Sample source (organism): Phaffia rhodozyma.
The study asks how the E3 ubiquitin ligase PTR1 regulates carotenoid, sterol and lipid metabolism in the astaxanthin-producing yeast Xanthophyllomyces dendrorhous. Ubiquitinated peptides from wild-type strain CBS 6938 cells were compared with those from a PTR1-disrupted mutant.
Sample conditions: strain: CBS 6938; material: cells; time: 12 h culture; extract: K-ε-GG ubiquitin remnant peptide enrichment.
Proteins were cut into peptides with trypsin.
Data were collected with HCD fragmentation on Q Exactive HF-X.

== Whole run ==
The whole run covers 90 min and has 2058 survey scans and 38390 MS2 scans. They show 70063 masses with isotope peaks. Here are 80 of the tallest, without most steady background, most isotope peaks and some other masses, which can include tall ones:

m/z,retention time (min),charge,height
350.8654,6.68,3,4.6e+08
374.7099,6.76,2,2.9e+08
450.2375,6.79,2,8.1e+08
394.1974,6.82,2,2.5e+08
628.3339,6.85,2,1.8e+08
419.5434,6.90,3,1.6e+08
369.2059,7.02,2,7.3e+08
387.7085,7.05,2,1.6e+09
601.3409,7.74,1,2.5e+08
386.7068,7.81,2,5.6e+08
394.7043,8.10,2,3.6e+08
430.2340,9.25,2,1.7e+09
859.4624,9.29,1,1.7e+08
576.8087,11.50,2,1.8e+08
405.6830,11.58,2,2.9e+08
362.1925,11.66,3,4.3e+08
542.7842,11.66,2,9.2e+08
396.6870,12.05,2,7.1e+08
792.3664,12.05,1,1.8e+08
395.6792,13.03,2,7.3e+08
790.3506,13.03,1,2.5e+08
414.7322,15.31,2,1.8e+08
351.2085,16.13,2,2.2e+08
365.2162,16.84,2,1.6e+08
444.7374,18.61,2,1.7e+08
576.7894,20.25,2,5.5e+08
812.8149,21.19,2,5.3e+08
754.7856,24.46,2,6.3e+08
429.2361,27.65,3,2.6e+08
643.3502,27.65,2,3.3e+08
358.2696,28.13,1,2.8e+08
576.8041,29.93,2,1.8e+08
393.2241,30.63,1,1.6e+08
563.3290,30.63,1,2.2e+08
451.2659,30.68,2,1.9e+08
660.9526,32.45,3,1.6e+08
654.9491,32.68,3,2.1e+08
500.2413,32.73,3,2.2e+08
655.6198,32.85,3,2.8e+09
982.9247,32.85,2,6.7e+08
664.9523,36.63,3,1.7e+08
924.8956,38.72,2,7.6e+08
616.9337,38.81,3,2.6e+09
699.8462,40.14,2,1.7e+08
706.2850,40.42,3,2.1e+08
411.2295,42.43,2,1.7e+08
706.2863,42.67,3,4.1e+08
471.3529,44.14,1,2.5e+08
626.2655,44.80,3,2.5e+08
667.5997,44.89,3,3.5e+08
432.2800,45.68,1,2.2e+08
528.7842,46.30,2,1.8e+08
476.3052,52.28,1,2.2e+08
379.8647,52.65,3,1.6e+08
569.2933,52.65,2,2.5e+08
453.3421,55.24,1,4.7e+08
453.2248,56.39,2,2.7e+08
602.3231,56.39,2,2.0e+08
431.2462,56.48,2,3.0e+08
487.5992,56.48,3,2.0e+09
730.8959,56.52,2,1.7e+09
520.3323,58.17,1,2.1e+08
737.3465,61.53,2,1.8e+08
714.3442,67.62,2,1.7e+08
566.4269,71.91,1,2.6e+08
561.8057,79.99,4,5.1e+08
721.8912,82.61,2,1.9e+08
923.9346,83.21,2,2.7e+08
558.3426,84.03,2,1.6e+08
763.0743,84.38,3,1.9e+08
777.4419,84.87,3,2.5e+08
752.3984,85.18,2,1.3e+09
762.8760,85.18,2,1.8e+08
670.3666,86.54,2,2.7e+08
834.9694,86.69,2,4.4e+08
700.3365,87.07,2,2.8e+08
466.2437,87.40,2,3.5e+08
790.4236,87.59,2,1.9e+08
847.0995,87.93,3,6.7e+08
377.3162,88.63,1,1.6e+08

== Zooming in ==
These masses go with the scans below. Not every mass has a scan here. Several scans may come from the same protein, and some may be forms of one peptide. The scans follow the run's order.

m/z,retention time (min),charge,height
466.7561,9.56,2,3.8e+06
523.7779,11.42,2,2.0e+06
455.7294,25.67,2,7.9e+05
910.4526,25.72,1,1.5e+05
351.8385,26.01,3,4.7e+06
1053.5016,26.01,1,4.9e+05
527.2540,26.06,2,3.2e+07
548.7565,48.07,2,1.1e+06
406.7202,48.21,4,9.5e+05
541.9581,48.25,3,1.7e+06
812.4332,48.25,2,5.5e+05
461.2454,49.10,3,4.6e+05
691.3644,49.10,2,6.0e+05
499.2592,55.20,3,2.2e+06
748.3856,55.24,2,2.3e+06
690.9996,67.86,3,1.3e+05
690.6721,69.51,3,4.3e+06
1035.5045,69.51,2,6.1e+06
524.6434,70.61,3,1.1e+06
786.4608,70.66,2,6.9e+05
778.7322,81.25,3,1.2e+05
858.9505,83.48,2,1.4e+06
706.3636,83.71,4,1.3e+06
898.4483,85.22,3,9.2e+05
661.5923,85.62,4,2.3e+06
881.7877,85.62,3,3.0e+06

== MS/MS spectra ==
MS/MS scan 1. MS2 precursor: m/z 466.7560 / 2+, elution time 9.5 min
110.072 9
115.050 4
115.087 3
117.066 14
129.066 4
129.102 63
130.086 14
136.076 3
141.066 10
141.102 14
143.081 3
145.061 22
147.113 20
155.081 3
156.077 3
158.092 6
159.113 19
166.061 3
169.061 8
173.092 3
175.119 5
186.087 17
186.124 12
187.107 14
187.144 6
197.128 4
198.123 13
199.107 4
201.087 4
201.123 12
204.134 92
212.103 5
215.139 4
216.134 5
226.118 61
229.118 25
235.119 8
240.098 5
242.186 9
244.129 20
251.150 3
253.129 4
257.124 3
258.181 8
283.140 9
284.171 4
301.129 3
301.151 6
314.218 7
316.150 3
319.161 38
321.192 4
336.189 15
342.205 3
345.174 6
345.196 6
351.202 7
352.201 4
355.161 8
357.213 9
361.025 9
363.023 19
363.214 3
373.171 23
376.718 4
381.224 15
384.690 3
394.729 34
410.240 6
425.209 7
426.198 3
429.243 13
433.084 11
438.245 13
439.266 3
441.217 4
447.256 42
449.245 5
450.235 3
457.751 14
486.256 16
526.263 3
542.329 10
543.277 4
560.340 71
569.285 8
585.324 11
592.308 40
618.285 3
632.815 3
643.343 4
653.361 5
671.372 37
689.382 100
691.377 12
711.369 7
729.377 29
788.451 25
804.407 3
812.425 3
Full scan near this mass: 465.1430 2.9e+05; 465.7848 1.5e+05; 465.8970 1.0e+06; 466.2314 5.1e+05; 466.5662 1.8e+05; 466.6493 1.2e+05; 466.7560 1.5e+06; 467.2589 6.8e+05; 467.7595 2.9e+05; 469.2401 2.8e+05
Assigned peaks: 147.113 is y_1 +K, 204.134 is y_2 +G, 319.161 is y_3 +D, 447.256 is y_4 +K, 560.340 is y_5 +I, 689.382 is y_6 +E, 345.196 is y_6²⁺, 788.451 is y_7 +V, 394.729 is y_7²⁺, 438.245 is y_8²⁺ +S, 145.061 is b_2 +GS, 244.129 is b_3 +V, 373.171 is b_4 +E, 486.256 is b_5 +I, 729.377 is b_7 +KD, 129.102 is y_1-H2O, 130.086 is y_1-NH3, 186.124 is y_2-H2O, 187.107 is y_2-NH3, 301.151 is y_3-H2O, 429.243 is y_4-H2O, 542.329 is y_5-H2O, 671.372 is y_6-H2O, 336.189 is y_6-H2O²⁺, 226.118 is b_3-H2O, 355.161 is b_4-H2O, 711.369 is b_7-H2O, 117.066 is a_2, 216.134 is a_3, 345.174 is a_4, 457.751 is p-H2O²⁺, 201.123 is internal VE-CO, 229.118 is internal VE, 242.186 is internal IK, 316.150 is internal SVE, 342.205 is internal VEI, 357.213 is internal IKD
Plausible peptides: {"GSVEIKDGK": 0.99}

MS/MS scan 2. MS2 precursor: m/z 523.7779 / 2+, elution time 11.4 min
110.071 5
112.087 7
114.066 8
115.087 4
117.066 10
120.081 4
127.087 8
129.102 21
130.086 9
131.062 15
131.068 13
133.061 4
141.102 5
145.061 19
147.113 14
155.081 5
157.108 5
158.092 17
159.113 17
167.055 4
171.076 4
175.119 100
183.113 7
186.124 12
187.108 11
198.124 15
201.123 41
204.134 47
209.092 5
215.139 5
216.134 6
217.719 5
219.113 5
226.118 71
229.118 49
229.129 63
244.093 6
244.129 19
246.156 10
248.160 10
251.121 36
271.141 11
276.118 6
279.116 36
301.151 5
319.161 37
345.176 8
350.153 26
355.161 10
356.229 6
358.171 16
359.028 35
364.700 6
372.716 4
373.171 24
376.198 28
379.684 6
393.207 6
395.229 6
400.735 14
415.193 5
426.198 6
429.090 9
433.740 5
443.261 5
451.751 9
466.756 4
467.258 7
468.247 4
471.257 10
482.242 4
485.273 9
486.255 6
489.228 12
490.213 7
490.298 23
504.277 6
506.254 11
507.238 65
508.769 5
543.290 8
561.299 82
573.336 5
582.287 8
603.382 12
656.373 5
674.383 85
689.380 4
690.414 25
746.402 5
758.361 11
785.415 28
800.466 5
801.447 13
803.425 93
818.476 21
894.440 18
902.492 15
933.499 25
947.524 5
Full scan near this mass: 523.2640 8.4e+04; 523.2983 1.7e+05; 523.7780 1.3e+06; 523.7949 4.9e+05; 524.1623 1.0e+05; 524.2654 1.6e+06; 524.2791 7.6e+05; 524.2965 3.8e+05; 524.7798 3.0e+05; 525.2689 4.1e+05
Relative to scan 1, the neutral mass is about 114.04 Da heavier. Shared peaks include scan 1's b_2, b_3, b_4, b_5, y_1, y_2 and y_3. Moved by the same mass, divided by the ion's charge: that scan's y_4 to 561.299, y_5 to 674.383, y_6 to 803.425, y_7 to 902.492, y_7²⁺ to 451.751.
Assigned peaks: 147.113 is y_1 +K, 204.134 is y_2 +G, 319.161 is y_3 +D, 561.299 is y_4 +K[+114.0429], 674.383 is y_5 +I, 803.425 is y_6 +E, 902.492 is y_7 +V, 451.751 is y_7²⁺, 145.061 is b_2 +GS, 244.129 is b_3 +V, 373.171 is b_4 +E, 486.255 is b_5 +I, 364.700 is b_6²⁺ +K[+114.0429], 129.102 is y_1-H2O, 130.086 is y_1-NH3, 186.124 is y_2-H2O, 187.108 is y_2-NH3, 301.151 is y_3-H2O, 543.290 is y_4-H2O, 656.373 is y_5-H2O, 785.415 is y_6-H2O, 393.207 is y_6-H2O²⁺, 226.118 is b_3-H2O, 355.161 is b_4-H2O, 468.247 is b_5-H2O, 117.066 is a_2, 216.134 is a_3, 345.176 is a_4, 415.193 is internal K[+114.0429]DG, 467.258 is internal EIK[+114.0429]-H2O, 471.257 is internal IK[+114.0429]D, 485.273 is internal EIK[+114.0429]
Plausible peptides: {"GSVEIK[+114.0429]DGK": 0.99}

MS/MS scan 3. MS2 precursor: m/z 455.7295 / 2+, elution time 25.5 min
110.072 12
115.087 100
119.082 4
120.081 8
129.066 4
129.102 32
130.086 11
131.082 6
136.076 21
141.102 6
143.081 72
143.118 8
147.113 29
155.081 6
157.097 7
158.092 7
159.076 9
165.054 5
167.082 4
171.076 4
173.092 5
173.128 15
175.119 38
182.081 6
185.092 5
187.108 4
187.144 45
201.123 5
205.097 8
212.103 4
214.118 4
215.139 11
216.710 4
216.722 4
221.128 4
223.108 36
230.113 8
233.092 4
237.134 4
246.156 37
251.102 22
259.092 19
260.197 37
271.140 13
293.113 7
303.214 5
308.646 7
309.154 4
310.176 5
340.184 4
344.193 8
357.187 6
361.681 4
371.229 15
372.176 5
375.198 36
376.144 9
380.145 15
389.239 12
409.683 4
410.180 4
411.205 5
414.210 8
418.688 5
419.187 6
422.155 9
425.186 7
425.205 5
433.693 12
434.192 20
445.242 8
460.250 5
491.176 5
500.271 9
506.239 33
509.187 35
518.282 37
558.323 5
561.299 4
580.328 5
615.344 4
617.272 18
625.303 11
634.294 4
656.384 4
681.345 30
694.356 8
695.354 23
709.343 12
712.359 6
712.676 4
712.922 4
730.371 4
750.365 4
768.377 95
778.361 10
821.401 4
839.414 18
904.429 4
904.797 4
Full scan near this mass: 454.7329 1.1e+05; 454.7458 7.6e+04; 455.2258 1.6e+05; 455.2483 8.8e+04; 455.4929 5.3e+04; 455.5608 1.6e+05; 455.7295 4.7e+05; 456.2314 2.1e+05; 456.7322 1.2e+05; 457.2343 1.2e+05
Assigned peaks: 147.113 is y_1 +K, 260.197 is y_2 +I, 389.239 is y_3 +E, 518.282 is y_4 +E, 681.345 is y_5 +Y, 768.377 is y_6 +S, 839.414 is y_7 +A, 143.081 is b_2 +AA, 230.113 is b_3 +S, 129.102 is y_1-H2O, 130.086 is y_1-NH3, 371.229 is y_3-H2O, 500.271 is y_4-H2O, 750.365 is y_6-H2O, 821.401 is y_7-H2O, 411.205 is y_7-H2O²⁺, 212.103 is b_3-H2O, 115.087 is a_2, 372.176 is internal EEI, 380.145 is internal SYE, 422.155 is internal YEE, 509.187 is internal SYEE, 136.076 is imm Y
Plausible peptides: {"AASYEEIK": 0.99}

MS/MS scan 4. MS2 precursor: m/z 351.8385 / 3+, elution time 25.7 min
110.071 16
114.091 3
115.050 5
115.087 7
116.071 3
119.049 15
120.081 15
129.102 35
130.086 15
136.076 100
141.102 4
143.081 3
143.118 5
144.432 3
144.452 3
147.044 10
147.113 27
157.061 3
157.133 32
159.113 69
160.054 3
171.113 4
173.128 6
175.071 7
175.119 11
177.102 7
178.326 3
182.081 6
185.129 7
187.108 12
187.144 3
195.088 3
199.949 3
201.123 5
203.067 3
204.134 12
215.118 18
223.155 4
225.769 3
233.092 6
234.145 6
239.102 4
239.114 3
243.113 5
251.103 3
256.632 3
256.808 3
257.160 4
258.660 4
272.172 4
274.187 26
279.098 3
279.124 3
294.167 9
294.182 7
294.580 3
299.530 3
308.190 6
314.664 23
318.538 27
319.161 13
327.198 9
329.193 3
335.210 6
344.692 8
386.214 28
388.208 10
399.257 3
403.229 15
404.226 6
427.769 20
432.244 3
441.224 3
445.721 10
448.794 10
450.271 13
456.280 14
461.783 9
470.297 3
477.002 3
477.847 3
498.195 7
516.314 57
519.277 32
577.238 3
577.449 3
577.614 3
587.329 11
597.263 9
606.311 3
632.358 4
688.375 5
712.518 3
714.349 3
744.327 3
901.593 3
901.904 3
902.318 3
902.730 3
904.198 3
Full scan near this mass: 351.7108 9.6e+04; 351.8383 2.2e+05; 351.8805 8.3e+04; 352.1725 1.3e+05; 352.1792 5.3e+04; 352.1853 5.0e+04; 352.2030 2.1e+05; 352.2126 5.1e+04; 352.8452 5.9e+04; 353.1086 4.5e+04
Assigned peaks: 147.113 is y_1 +K, 294.182 is y_2 +F, 450.271 is y_4 +GV, 587.329 is y_5 +H, 294.167 is y_5²⁺, 688.375 is y_6 +T, 344.692 is y_6²⁺, 388.208 is y_7²⁺ +S, 445.721 is y_8²⁺ +D, 279.098 is b_2 +YD, 129.102 is y_1-H2O, 130.086 is y_1-NH3, 251.103 is a_2, 441.224 is internal HGVF, 110.071 is imm H, 120.081 is imm F, 136.076 is imm Y
Plausible peptides: {"YDSTHGVFK": 0.99}

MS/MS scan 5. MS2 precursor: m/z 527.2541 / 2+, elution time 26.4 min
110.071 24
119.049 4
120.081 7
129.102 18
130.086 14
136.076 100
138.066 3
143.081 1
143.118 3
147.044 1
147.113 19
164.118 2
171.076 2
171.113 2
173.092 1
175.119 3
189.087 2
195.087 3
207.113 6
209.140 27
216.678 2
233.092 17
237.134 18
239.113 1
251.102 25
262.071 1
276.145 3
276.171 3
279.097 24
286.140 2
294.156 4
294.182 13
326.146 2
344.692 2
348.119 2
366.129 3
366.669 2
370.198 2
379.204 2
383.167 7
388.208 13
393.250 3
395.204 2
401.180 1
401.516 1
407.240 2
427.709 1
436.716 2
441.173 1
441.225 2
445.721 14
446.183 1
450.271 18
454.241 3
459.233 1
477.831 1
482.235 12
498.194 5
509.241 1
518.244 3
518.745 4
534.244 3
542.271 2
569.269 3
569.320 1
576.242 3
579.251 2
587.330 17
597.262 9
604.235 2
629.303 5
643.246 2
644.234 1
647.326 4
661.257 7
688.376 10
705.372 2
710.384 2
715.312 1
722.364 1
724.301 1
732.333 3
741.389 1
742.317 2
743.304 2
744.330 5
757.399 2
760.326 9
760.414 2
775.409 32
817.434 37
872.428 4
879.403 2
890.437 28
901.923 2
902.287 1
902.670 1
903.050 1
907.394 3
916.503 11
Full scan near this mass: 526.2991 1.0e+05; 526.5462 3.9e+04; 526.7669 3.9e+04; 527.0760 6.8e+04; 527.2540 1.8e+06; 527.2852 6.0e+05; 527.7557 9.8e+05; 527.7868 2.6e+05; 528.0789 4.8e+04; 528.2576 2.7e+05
The same neutral mass as scan 4, in a different charge state. The peaks in common include that scan's y_1, y_2, y_4, y_5, y_6, y_6²⁺, y_7²⁺ and y_8²⁺.
Assigned peaks: 147.113 is y_1 +K, 294.182 is y_2 +F, 393.250 is y_3 +V, 450.271 is y_4 +G, 587.330 is y_5 +H, 688.376 is y_6 +T, 344.692 is y_6²⁺, 775.409 is y_7 +S, 388.208 is y_7²⁺, 890.437 is y_8 +D, 445.721 is y_8²⁺, 279.097 is b_2 +YD, 366.129 is b_3 +S, 604.235 is b_5 +TH, 661.257 is b_6 +G, 760.326 is b_7 +V, 907.394 is b_8 +F, 129.102 is y_1-H2O, 130.086 is y_1-NH3, 276.171 is y_2-H2O, 757.399 is y_7-H2O, 379.204 is y_7-H2O²⁺, 872.428 is y_8-H2O, 436.716 is y_8-H2O²⁺, 348.119 is b_3-H2O, 643.246 is b_6-H2O, 742.317 is b_7-H2O, 251.102 is a_2, 576.242 is a_5, 732.333 is a_7, 879.403 is a_8, 518.244 is p-H2O²⁺, 518.745 is p-NH3²⁺, 171.076 is internal ST-H2O, 189.087 is internal ST, 195.087 is internal HG, 239.113 is internal TH, 294.156 is internal HGV, 326.146 is internal STH, 383.167 is internal STHG, 395.204 is internal THGV, 441.173 is internal DSTH, 441.225 is internal HGVF, 110.071 is imm H, 120.081 is imm F, 136.076 is imm Y
Plausible peptides: {"YDSTHGVFK": 0.99}

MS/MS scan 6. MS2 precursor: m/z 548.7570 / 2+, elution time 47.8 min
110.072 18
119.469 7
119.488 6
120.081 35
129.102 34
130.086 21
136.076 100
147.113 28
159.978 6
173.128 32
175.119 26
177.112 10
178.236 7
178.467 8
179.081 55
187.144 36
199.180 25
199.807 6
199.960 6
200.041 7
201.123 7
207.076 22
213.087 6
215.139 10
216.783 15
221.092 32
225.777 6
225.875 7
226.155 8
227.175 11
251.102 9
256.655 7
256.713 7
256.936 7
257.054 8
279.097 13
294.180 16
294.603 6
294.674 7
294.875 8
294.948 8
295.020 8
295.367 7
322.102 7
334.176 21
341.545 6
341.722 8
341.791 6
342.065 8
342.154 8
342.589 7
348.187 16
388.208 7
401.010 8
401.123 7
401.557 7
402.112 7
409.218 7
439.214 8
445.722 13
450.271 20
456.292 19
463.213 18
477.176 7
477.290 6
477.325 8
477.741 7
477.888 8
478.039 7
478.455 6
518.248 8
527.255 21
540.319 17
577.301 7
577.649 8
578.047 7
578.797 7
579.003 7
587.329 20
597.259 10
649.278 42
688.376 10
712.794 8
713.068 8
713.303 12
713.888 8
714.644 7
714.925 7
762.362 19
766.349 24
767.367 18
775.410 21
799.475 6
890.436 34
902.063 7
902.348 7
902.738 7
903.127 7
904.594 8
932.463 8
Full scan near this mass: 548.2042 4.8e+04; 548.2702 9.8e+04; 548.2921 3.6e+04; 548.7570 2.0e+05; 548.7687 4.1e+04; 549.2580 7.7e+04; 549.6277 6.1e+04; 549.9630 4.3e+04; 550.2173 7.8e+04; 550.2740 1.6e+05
Compared with scan 4, this peptide measures about 43.01 Da heavier. Recurring here: that scan's y_1, y_2, y_4, y_5, y_6, y_7²⁺ and y_8²⁺. Moved by the same mass: scan 4's b_2 to 322.102.
Assigned peaks: 147.113 is y_1 +K, 294.180 is y_2 +F, 450.271 is y_4 +GV, 587.329 is y_5 +H, 688.376 is y_6 +T, 775.410 is y_7 +S, 388.208 is y_7²⁺, 890.436 is y_8 +D, 445.722 is y_8²⁺, 207.076 is b_1 +[+43.0058]-Y, 322.102 is b_2 +D, 129.102 is y_1-H2O, 130.086 is y_1-NH3, 179.081 is a_1, 110.072 is imm H, 120.081 is imm F, 136.076 is imm Y
Plausible peptides: {"[+43.0058]-YDSTHGVFK": 0.85}

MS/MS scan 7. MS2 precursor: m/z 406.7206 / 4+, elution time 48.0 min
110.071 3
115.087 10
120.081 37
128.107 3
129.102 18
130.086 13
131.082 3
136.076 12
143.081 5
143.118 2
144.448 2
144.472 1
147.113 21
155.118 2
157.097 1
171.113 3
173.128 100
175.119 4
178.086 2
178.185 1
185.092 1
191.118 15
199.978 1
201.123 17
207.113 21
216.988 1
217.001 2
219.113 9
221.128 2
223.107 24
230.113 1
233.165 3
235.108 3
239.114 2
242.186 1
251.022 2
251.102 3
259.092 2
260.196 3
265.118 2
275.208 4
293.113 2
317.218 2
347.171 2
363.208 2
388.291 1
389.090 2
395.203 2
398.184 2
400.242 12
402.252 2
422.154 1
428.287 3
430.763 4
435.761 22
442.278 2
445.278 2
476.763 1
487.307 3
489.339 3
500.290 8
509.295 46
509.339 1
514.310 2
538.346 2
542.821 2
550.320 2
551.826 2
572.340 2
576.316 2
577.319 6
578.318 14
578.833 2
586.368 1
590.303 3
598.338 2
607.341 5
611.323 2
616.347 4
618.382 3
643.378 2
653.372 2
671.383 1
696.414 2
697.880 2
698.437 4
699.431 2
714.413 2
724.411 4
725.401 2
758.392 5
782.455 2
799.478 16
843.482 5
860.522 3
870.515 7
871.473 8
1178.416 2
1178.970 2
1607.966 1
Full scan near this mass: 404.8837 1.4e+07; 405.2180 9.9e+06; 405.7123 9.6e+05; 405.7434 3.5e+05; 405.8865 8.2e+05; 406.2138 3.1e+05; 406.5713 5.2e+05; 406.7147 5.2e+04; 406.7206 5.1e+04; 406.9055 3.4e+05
Against scan 3, the neutral mass is about 713.41 Da heavier. The peaks in common include scan 3's b_2, b_3 and y_1.
Assigned peaks: 147.113 is y_1 +K, 275.208 is y_2 +K, 388.291 is y_3 +I, 489.339 is y_4 +T, 618.382 is y_5 +E, 860.522 is y_6 +K[+114.0429], 430.763 is y_6²⁺, 487.307 is y_7²⁺ +I, 551.826 is y_8²⁺ +E, 616.347 is y_9²⁺ +E, 697.880 is y_10²⁺ +Y, 143.081 is b_2 +AA, 230.113 is b_3 +S, 129.102 is y_1-H2O, 130.086 is y_1-NH3, 542.821 is y_8-H2O²⁺, 607.341 is y_9-H2O²⁺, 115.087 is a_2, 136.076 is imm Y
Plausible peptides: {"AASYEEIK[+114.0429]ETIKK": 0.99}

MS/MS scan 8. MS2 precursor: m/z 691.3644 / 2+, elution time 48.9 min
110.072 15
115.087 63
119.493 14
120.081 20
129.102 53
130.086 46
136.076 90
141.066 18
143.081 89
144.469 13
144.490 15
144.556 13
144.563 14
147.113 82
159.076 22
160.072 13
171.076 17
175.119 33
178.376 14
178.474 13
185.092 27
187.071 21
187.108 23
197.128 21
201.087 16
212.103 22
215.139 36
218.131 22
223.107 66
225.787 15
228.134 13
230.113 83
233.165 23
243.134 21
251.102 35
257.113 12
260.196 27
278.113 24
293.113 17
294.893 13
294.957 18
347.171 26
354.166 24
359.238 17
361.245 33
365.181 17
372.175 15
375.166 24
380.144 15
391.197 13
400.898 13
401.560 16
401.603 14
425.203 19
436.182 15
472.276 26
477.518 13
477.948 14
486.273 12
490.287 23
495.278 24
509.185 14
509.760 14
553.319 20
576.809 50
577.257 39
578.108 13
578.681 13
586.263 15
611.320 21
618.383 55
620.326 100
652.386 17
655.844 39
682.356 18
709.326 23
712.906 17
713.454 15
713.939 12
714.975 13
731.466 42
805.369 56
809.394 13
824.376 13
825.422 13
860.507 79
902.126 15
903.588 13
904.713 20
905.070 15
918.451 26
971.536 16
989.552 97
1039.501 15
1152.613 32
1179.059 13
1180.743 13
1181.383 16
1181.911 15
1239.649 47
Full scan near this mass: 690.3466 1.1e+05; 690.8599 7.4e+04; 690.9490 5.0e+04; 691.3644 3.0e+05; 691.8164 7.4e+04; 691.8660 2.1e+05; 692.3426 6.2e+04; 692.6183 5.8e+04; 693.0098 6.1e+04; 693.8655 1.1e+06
Compared with scan 3, this peptide measures about 471.27 Da heavier. Shared peaks include scan 3's b_2, b_3, y_1 and y_2. Moved by the same mass: scan 3's y_3 to 860.507 (y_7 here), y_4 to 989.552 (y_8 here), y_5 to 1152.613 (y_9 here), y_6 to 1239.649 (y_10 here).
Assigned peaks: 147.113 is y_1 +K, 260.196 is y_2 +I, 361.245 is y_3 +T, 490.287 is y_4 +E, 618.383 is y_5 +K, 731.466 is y_6 +I, 860.507 is y_7 +E, 989.552 is y_8 +E, 495.278 is y_8²⁺, 1152.613 is y_9 +Y, 576.809 is y_9²⁺, 1239.649 is y_10 +S, 620.326 is y_10²⁺, 655.844 is y_11²⁺ +A, 143.081 is b_2 +AA, 230.113 is b_3 +S, 129.102 is y_1-H2O, 130.086 is y_1-NH3, 472.276 is y_4-H2O, 713.454 is y_6-H2O, 971.536 is y_8-H2O, 486.273 is y_8-H2O²⁺, 611.320 is y_10-H2O²⁺, 212.103 is b_3-H2O, 375.166 is b_4-H2O, 115.087 is a_2, 682.356 is p-H2O²⁺, 141.066 is internal AS-H2O, 159.076 is internal AS, 197.128 is internal TI-H2O, 215.139 is internal TI, 223.107 is internal SY-CO, 243.134 is internal EI, 251.102 is internal SY, 293.113 is internal YE, 354.166 is internal EEI-H2O, 372.175 is internal EEI, 380.144 is internal SYE, 509.185 is internal SYEE, 136.076 is imm Y
Plausible peptides: {"AASYEEIKETIK": 0.99}

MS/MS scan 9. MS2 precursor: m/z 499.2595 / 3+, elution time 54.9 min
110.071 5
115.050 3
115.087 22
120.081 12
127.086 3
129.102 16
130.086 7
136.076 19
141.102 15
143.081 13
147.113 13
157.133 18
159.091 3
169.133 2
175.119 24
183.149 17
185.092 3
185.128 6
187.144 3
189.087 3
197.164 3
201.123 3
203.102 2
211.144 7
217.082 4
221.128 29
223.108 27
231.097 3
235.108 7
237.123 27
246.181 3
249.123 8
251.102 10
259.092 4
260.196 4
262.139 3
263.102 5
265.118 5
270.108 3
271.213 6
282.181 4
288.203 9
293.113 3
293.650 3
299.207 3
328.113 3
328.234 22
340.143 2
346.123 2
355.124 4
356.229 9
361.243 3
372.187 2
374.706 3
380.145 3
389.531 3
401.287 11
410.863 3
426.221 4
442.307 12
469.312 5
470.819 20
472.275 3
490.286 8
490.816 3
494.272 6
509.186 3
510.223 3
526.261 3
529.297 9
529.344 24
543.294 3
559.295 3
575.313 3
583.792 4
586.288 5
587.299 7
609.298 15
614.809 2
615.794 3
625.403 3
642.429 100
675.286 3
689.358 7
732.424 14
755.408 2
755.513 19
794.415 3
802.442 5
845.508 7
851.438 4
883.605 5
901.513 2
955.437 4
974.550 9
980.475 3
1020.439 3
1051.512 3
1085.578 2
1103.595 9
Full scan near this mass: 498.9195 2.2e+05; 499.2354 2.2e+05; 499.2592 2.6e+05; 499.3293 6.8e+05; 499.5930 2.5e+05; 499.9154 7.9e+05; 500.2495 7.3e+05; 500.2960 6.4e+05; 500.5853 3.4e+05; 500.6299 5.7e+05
Relative to scan 8, this peptide measures about 114.04 Da heavier. Shared peaks include that scan's b_2, y_1, y_2, y_3 and y_4. Shifted by that mass: scan 8's y_5 to 732.424, y_6 to 845.508, y_7 to 974.550, y_8 to 1103.595.
Assigned peaks: 147.113 is y_1 +K, 260.196 is y_2 +I, 361.243 is y_3 +T, 490.286 is y_4 +E, 732.424 is y_5 +K[+114.0429], 845.508 is y_6 +I, 974.550 is y_7 +E, 1103.595 is y_8 +E, 143.081 is b_2 +AA, 129.102 is y_1-H2O, 130.086 is y_1-NH3, 472.275 is y_4-H2O, 1085.578 is y_8-H2O, 543.294 is y_8-H2O²⁺, 115.087 is a_2, 136.076 is imm Y
Plausible peptides: {"AASYEEIK[+114.0429]ETIK": 0.99}

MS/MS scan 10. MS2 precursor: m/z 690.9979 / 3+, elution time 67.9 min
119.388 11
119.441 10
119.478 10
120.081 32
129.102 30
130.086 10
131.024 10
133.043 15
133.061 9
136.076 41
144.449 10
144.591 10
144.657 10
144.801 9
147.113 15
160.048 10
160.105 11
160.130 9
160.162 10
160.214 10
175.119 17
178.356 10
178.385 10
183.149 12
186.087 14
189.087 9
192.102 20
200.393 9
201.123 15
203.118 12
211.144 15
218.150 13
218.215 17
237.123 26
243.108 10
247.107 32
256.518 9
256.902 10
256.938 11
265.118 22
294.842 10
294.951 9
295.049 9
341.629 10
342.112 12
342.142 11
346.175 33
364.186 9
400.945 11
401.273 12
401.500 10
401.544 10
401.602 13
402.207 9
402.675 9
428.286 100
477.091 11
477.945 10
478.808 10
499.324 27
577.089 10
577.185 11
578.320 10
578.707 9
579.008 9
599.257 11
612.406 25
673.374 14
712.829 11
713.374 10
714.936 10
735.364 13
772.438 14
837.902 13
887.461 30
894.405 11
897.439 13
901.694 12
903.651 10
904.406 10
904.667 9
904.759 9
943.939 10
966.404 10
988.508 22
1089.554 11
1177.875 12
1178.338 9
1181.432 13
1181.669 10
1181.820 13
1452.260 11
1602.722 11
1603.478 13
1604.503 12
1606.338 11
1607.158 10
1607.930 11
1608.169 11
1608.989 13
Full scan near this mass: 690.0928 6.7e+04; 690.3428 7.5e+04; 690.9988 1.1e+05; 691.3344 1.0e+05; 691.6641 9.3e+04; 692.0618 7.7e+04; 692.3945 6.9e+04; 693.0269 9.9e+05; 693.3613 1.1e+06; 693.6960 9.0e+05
Assigned peaks: 147.113 is y_1 +K, 218.150 is y_2 +A, 428.286 is y_4 +PL, 499.324 is y_5 +A, 612.406 is y_6 +L, 772.438 is y_7 +C[+57.0215], 887.461 is y_8 +N[+0.9840], 988.508 is y_9 +T, 1089.554 is y_10 +T, 265.118 is b_2 +YT, 364.186 is b_3 +V, 735.364 is b_7, 129.102 is y_1-H2O, 130.086 is y_1-NH3, 201.123 is y_2-NH3, 247.107 is b_2-H2O, 346.175 is b_3-H2O, 237.123 is a_2, 133.043 is imm C(cam), 136.076 is imm Y
Plausible peptides: {"YTVVSNASC[+57.0215]TTN[+0.9840]C[+57.0215]LAPLAK": 0.99}

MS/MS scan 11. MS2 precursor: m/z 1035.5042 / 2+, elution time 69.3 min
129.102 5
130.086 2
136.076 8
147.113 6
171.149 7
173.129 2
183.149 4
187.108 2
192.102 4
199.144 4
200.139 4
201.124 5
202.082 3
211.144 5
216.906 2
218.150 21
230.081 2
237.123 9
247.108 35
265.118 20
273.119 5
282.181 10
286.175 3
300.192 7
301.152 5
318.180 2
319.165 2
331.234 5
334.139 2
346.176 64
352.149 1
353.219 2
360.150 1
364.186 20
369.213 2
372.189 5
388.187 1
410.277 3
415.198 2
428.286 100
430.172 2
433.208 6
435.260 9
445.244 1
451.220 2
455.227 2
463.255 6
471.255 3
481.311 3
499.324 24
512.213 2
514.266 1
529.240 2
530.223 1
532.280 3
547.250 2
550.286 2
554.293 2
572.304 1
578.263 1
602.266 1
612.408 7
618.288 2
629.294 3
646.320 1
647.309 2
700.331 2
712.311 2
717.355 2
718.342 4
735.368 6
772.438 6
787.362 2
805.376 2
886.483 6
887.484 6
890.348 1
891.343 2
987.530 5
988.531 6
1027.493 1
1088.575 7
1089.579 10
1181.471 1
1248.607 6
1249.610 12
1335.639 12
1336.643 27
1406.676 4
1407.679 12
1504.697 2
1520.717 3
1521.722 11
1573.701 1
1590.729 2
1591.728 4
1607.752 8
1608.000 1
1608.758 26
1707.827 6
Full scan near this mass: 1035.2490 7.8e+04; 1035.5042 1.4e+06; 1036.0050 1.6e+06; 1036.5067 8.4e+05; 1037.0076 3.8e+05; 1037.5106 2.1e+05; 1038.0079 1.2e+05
Against scan 10, this peptide measures about 0.98 Da lighter. The peaks in common include that scan's b_3, b_7, y_1, y_2, y_4, y_5, y_6 and y_7. Shifted by that mass: scan 10's y_8 to 886.483, y_9 to 987.530, y_10 to 1088.575.
Assigned peaks: 147.113 is y_1 +K, 218.150 is y_2 +A, 331.234 is y_3 +L, 428.286 is y_4 +P, 499.324 is y_5 +A, 612.408 is y_6 +L, 772.438 is y_7 +C[+57.0215], 886.483 is y_8 +N, 987.530 is y_9 +T, 1088.575 is y_10 +T, 1248.607 is y_11 +C[+57.0215], 1335.639 is y_12 +S, 1406.676 is y_13 +A, 1520.717 is y_14 +N, 1607.752 is y_15 +S, 265.118 is b_2 +YT, 364.186 is b_3 +V, 463.255 is b_4 +V, 550.286 is b_5 +S, 735.368 is b_7 +NA, 129.102 is y_1-H2O, 130.086 is y_1-NH3, 200.139 is y_2-H2O, 201.124 is y_2-NH3, 410.277 is y_4-H2O, 1590.729 is y_15-NH3, 247.108 is b_2-H2O, 346.176 is b_3-H2O, 445.244 is b_4-H2O, 532.280 is b_5-H2O, 646.320 is b_6-H2O, 647.309 is b_6-NH3, 717.355 is b_7-H2O, 718.342 is b_7-NH3, 805.376 is b_8-NH3, 237.123 is a_2, 435.260 is a_4, 171.149 is internal VV-CO, 183.149 is internal PL-CO, 187.108 is internal VS, 199.144 is internal VV, 202.082 is internal SN, 211.144 is internal PL, 273.119 is internal SNA, 282.181 is internal LAP, 286.175 is internal VVS, 300.192 is internal TVV, 301.152 is internal VSN, 353.219 is internal APLA, 360.150 is internal SNAS, 372.189 is internal VSNA, 136.076 is imm Y, 887.484 is y_8 13C, 988.531 is y_9 13C, 1591.728 is y_15-NH3 13C
Plausible peptides: {"YTVVSNASC[+57.0215]TTNC[+57.0215]LAPLAK": 0.99}

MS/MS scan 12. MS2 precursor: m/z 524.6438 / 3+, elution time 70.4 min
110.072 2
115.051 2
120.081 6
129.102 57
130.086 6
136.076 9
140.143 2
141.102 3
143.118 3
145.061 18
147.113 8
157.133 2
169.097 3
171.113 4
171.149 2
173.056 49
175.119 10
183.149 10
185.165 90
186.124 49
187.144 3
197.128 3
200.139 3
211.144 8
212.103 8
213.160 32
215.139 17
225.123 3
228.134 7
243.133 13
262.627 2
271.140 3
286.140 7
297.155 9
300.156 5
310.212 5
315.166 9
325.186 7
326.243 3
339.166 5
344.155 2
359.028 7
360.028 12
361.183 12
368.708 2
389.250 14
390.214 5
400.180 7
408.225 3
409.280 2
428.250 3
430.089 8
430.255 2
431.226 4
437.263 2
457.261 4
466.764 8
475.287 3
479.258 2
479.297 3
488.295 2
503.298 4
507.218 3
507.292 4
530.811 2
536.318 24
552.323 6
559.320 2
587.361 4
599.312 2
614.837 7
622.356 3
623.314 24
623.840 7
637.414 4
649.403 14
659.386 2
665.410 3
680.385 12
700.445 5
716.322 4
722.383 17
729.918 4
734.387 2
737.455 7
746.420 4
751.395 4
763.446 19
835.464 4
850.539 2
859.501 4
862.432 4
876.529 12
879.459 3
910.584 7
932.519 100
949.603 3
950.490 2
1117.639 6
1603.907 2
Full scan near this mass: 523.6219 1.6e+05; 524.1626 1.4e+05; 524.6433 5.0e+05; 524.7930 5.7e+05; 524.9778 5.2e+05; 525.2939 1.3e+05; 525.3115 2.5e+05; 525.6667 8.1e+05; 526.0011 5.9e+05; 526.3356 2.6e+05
Assigned peaks: 175.119 is y_1 +R, 361.183 is y_3 +GE, 262.627 is y_4²⁺ +Y, 623.314 is y_5 +V, 722.383 is y_6 +V, 835.464 is y_7 +I, 932.519 is y_8 +P, 466.764 is y_8²⁺, 530.811 is y_9²⁺ +K, 1117.639 is y_10 +G, 559.320 is y_10²⁺, 623.840 is y_11²⁺ +E, 680.385 is y_12²⁺ +I, 729.918 is y_13²⁺ +V, 213.160 is b_2 +LV, 326.243 is b_3 +I, 737.455 is b_7, 850.539 is b_8 +I, 949.603 is b_9 +V, 344.155 is y_3-NH3, 507.218 is y_4-NH3, 614.837 is y_11-H2O²⁺, 185.165 is a_2, 297.155 is internal EGK-H2O, 300.156 is internal IEG, 310.212 is internal PIV, 315.166 is internal EGK, 409.280 is internal PIVV, 428.250 is internal IEGK, 136.076 is imm Y
Plausible peptides: {"LVIEGKPIVVYGER": 0.99}

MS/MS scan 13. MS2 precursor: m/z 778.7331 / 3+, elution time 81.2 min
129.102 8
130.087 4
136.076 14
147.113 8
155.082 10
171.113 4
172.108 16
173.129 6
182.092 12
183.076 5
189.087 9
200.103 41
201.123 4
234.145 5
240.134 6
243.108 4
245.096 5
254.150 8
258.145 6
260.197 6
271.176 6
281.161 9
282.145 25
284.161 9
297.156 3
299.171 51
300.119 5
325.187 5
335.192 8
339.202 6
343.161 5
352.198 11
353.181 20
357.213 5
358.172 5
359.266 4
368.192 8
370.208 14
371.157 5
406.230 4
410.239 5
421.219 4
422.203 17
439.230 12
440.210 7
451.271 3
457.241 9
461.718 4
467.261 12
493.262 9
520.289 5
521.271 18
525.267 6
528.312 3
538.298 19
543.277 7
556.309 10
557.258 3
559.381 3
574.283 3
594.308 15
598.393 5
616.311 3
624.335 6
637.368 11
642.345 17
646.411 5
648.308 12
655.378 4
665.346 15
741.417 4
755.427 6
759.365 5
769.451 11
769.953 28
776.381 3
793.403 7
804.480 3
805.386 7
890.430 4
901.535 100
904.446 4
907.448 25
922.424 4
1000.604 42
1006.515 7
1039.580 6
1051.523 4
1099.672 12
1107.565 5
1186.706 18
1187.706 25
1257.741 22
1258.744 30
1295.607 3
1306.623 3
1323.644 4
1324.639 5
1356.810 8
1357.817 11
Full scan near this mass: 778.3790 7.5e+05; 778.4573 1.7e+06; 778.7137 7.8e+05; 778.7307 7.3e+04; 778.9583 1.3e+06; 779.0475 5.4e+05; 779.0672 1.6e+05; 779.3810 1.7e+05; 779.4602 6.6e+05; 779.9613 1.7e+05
Assigned peaks: 147.113 is y_1 +K, 805.386 is y_7, 904.446 is y_8 +V, 1051.523 is y_9 +F, 1295.607 is y_11 +PM[+15.9949], 648.308 is y_11²⁺, 598.393 is b_6, 1039.580 is b_11, 520.289 is b_11²⁺, 642.345 is b_13²⁺ +PM[+15.9949], 129.102 is y_1-H2O, 130.087 is y_1-NH3, 357.213 is y_3-H2O, 616.311 is y_11-CH4SO²⁺
Plausible peptides: {"KVVISAPSADAPM[+15.9949]FVC[+57.0215]GVNLDK": 0.90}
Apparently also in the isolation window: QAVASVVPSASSLVIK [z=2] - 200.103 is b_2, 260.197 is y_2, 299.171 is b_3, 359.266 is y_3, 370.208 is b_4, 457.241 is b_5, 556.309 is b_6, 559.381 is y_5, 646.411 is y_6, 655.378 is b_7, 804.480 is y_8, 901.535 is y_9, 1000.604 is y_10, 1099.672 is y_11, 1186.706 is y_12, 1257.741 is y_13, 1356.810 is y_14

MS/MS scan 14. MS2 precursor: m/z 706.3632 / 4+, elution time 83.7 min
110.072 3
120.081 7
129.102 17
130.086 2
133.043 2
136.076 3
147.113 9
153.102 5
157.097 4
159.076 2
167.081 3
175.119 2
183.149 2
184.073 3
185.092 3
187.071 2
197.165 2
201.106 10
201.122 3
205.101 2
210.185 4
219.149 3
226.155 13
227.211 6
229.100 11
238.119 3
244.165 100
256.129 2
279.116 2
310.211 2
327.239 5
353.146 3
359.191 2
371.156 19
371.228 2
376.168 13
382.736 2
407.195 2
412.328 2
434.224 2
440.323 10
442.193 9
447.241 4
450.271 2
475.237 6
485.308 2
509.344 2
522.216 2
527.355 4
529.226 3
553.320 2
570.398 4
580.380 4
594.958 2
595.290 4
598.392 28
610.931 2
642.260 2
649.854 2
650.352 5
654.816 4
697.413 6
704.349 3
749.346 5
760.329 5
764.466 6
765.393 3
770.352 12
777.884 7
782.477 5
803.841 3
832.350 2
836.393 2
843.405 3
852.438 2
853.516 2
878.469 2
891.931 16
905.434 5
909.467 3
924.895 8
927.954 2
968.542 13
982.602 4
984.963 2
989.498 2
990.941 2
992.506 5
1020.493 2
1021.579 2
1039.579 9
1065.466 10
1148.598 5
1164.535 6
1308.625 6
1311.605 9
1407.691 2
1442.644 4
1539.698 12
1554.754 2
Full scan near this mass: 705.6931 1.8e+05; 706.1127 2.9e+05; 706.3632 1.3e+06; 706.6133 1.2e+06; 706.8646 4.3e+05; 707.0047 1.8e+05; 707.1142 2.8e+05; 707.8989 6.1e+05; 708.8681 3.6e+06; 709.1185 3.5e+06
Assigned peaks: 147.113 is y_1 +K, 244.165 is y_2 +P, 359.191 is y_3 +D, 650.352 is y_5 +KY, 878.469 is y_7 +LD, 992.506 is y_8 +N, 1148.598 is y_10 +GV, 1308.625 is y_11 +C[+57.0215], 654.816 is y_11²⁺, 1407.691 is y_12 +V, 704.349 is y_12²⁺, 1554.754 is y_13 +F, 777.884 is y_13²⁺, 843.405 is y_14²⁺ +M, 891.931 is y_15²⁺ +P, 594.958 is y_15³⁺, 984.963 is y_17²⁺ +DA, 327.239 is b_3 +KVV, 440.323 is b_4 +I, 527.355 is b_5 +S, 598.392 is b_6 +A, 782.477 is b_8 +PS, 853.516 is b_9 +A, 968.542 is b_10 +D, 1039.579 is b_11 +A, 129.102 is y_1-H2O, 130.086 is y_1-NH3, 226.155 is y_2-H2O, 310.211 is b_3-NH3, 509.344 is b_5-H2O, 580.380 is b_6-H2O, 764.466 is b_8-H2O, 382.736 is b_8-H2O²⁺, 412.328 is a_4, 570.398 is a_6, 157.097 is internal GV, 159.076 is internal SA, 167.081 is internal PS-H2O, 185.092 is internal PS, 187.071 is internal AD, 201.106 is internal PM-CO, 201.122 is internal IS, 229.100 is internal PM, 238.119 is internal SAP-H2O, 256.129 is internal SAP, 279.116 is internal MF, 371.156 is internal PSAD, 371.228 is internal VISA, 376.168 is internal PMF, 407.195 is internal DKY, 442.193 is internal PSADA, 475.237 is internal PMFV, 522.216 is internal DKYD, 120.081 is imm F, 133.043 is imm C(cam), 136.076 is imm Y, 595.290 is y_15³⁺ 13C
Plausible peptides: {"KVVISAPSADAPMFVC[+57.0215]GVNLDKYDPK at M+1": 0.99}

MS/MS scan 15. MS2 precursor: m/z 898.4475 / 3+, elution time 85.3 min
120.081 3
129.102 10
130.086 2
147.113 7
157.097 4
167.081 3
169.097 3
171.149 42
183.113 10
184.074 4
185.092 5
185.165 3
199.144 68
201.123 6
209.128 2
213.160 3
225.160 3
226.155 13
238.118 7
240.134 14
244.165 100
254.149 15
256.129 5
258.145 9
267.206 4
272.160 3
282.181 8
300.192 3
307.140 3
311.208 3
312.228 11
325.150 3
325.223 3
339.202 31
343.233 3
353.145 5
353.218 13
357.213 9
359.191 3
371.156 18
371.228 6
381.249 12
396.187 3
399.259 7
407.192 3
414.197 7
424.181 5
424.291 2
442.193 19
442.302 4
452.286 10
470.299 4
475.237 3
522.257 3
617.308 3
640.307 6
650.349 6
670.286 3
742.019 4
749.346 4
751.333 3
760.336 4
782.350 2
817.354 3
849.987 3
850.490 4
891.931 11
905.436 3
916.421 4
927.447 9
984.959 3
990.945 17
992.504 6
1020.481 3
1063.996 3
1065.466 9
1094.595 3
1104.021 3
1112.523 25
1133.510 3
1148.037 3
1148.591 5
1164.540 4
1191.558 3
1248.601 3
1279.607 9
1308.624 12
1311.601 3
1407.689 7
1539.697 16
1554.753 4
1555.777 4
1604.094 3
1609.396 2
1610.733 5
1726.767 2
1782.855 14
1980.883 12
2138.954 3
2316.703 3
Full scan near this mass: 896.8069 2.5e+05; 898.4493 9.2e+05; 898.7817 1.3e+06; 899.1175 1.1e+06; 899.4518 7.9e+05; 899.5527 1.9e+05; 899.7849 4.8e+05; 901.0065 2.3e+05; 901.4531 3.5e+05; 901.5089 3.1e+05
Assigned peaks: 147.113 is y_1 +K, 244.165 is y_2 +P, 359.191 is y_3 +D, 522.257 is y_4 +Y, 650.349 is y_5 +K, 992.504 is y_8 +NLD, 1148.591 is y_10 +GV, 1308.624 is y_11 +C[+57.0215], 1407.689 is y_12 +V, 1554.753 is y_13 +F, 1782.855 is y_15 +PM, 891.931 is y_15²⁺, 927.447 is y_16²⁺ +A, 984.959 is y_17²⁺ +D, 1020.481 is y_18²⁺ +A, 1063.996 is y_19²⁺ +S, 1112.523 is y_20²⁺ +P, 1148.037 is y_21²⁺ +A, 1191.558 is y_22²⁺ +S, 199.144 is b_2 +VV, 312.228 is b_3 +I, 399.259 is b_4 +S, 470.299 is b_5 +A, 129.102 is y_1-H2O, 130.086 is y_1-NH3, 226.155 is y_2-H2O, 381.249 is b_4-H2O, 452.286 is b_5-H2O, 171.149 is a_2, 442.302 is a_5, 157.097 is internal GV, 167.081 is internal PS-H2O, 169.097 is internal AP, 183.113 is internal IS-H2O, 185.092 is internal PS, 185.165 is internal VI-CO, 201.123 is internal IS, 213.160 is internal VI, 238.118 is internal SAP-H2O, 254.149 is internal ISA-H2O, 256.129 is internal SAP, 272.160 is internal ISA, 282.181 is internal VIS-H2O, 300.192 is internal VIS, 357.213 is internal LDK, 371.156 is internal PSAD, 371.228 is internal VISA, 407.192 is internal DKY, 442.193 is internal PSADA, 475.237 is internal PMFV, 120.081 is imm F
Plausible peptides: {"VVISAPSADAPMFVC[+57.0215]GVNLDKYDPK": 0.99}

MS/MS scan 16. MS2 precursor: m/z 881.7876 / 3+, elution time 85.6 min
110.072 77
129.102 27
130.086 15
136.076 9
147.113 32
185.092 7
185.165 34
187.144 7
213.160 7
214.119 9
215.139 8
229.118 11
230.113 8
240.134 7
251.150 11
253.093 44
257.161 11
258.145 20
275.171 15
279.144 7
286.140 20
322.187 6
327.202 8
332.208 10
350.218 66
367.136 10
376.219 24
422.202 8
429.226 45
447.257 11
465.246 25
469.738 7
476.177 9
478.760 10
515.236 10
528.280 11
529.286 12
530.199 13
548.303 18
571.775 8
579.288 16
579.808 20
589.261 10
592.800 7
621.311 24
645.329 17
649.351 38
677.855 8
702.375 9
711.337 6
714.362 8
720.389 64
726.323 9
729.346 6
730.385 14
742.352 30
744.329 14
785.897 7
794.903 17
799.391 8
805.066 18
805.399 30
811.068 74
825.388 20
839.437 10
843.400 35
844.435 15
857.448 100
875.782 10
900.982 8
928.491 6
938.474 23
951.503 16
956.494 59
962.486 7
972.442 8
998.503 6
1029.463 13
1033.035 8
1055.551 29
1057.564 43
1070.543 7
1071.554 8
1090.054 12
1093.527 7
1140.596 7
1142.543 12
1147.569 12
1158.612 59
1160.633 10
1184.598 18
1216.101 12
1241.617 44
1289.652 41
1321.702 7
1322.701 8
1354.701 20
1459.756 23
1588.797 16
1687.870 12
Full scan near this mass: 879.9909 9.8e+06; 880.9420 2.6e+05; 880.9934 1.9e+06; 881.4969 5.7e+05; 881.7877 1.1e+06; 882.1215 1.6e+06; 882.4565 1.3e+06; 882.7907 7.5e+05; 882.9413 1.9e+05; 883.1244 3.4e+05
Assigned peaks: 147.113 is y_1 +K, 275.171 is y_2 +Q, 376.219 is y_3 +T, 447.257 is y_4 +A, 548.303 is y_5 +T, 649.351 is y_6 +T, 720.389 is y_7 +A, 857.448 is y_8 +H, 429.226 is y_8²⁺, 478.760 is y_9²⁺ +V, 1057.564 is y_10 +T, 529.286 is y_10²⁺, 1158.612 is y_11 +T, 579.808 is y_11²⁺, 1289.652 is y_12 +M, 645.329 is y_12²⁺, 1459.756 is y_14 +GL, 730.385 is y_14²⁺, 1588.797 is y_15 +E, 794.903 is y_15²⁺, 1687.870 is y_16 +V, 900.982 is y_17²⁺ +I, 951.503 is y_18²⁺ +T, 1033.035 is y_19²⁺ +Y, 1090.054 is y_20²⁺ +N, 1147.569 is y_21²⁺ +D, 1216.101 is y_22²⁺ +H, 811.068 is y_22³⁺, 213.160 is b_2 +VI, 350.218 is b_3 +H, 465.246 is b_4 +D, 579.288 is b_5 +N, 742.352 is b_6 +Y, 843.400 is b_7 +T, 422.202 is b_7²⁺, 1055.551 is b_9 +IV, 528.280 is b_9²⁺, 1184.598 is b_10 +E, 592.800 is b_10²⁺, 1241.617 is b_11 +G, 621.311 is b_11²⁺, 1354.701 is b_12 +L, 677.855 is b_12²⁺, 962.486 is b_17²⁺, 129.102 is y_1-H2O, 130.086 is y_1-NH3, 257.161 is y_2-H2O, 258.145 is y_2-NH3, 702.375 is y_7-H2O, 839.437 is y_8-H2O, 1140.596 is y_11-H2O, 785.897 is y_15-H2O²⁺, 332.208 is b_3-H2O, 825.388 is b_7-H2O, 938.474 is b_8-H2O, 469.738 is b_8-H2O²⁺, 185.165 is a_2, 875.782 is p-H2O³⁺, 187.144 is internal TI-CO, 215.139 is internal TI, 229.118 is internal VE, 230.113 is internal TQ, 251.150 is internal IH, 253.093 is internal HD, 286.140 is internal VEG, 367.136 is internal HDN, 530.199 is internal HDNY, 110.072 is imm H, 136.076 is imm Y
Plausible peptides: {"VIHDNYTIVEGLMTTVHATTATQK": 0.99}

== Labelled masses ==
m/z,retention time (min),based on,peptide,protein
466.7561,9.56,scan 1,GSVEIKDGK,GPD
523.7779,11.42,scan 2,GSVEIK[+114.0429]DGK,GPD
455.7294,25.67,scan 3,AASYEEIK,a variant or close relative of GPD
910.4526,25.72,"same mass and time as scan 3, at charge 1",AASYEEIK,a variant or close relative of GPD
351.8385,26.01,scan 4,YDSTHGVFK,GPD
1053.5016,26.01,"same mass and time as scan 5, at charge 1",YDSTHGVFK,GPD
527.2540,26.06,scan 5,YDSTHGVFK,GPD
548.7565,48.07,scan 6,[+43.0058]-YDSTHGVFK,GPD
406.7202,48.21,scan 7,AASYEEIK[+114.0429]ETIKK,a variant or close relative of GPD
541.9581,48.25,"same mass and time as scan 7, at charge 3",AASYEEIK[+114.0429]ETIKK,a variant or close relative of GPD
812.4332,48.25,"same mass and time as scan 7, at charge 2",AASYEEIK[+114.0429]ETIKK,a variant or close relative of GPD
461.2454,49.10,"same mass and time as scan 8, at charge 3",AASYEEIKETIK,a variant or close relative of GPD
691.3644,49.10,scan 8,AASYEEIKETIK,a variant or close relative of GPD
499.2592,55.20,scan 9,AASYEEIK[+114.0429]ETIK,a variant or close relative of GPD
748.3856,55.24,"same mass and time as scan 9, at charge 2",AASYEEIK[+114.0429]ETIK,a variant or close relative of GPD
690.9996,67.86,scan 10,YTVVSNASC[+57.0215]TTN[+0.9840]C[+57.0215]LAPLAK,a variant or close relative of GPD
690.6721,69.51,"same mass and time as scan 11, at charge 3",YTVVSNASC[+57.0215]TTNC[+57.0215]LAPLAK,a variant or close relative of GPD
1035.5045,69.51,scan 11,YTVVSNASC[+57.0215]TTNC[+57.0215]LAPLAK,a variant or close relative of GPD
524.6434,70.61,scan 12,LVIEGKPIVVYGER,GPD
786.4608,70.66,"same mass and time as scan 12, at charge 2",LVIEGKPIVVYGER,GPD
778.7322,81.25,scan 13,KVVISAPSADAPM[+15.9949]FVC[+57.0215]GVNLDK,GPD
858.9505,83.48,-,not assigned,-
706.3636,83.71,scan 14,KVVISAPSADAPMFVC[+57.0215]GVNLDKYDPK at M+1,GPD
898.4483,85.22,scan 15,VVISAPSADAPMFVC[+57.0215]GVNLDKYDPK,GPD
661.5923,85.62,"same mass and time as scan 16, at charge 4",VIHDNYTIVEGLMTTVHATTATQK,GPD
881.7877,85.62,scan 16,VIHDNYTIVEGLMTTVHATTATQK,GPD

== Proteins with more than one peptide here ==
- Scans 1, 2, 3, 4, 5, 6, 7, 8, 9, 10, 11, 12, 13, 14, 15 and 16: 11 peptides of Glyceraldehyde-3-phosphate dehydrogenase (GPD, O13507, Phaffia rhodozyma) or of its close relatives.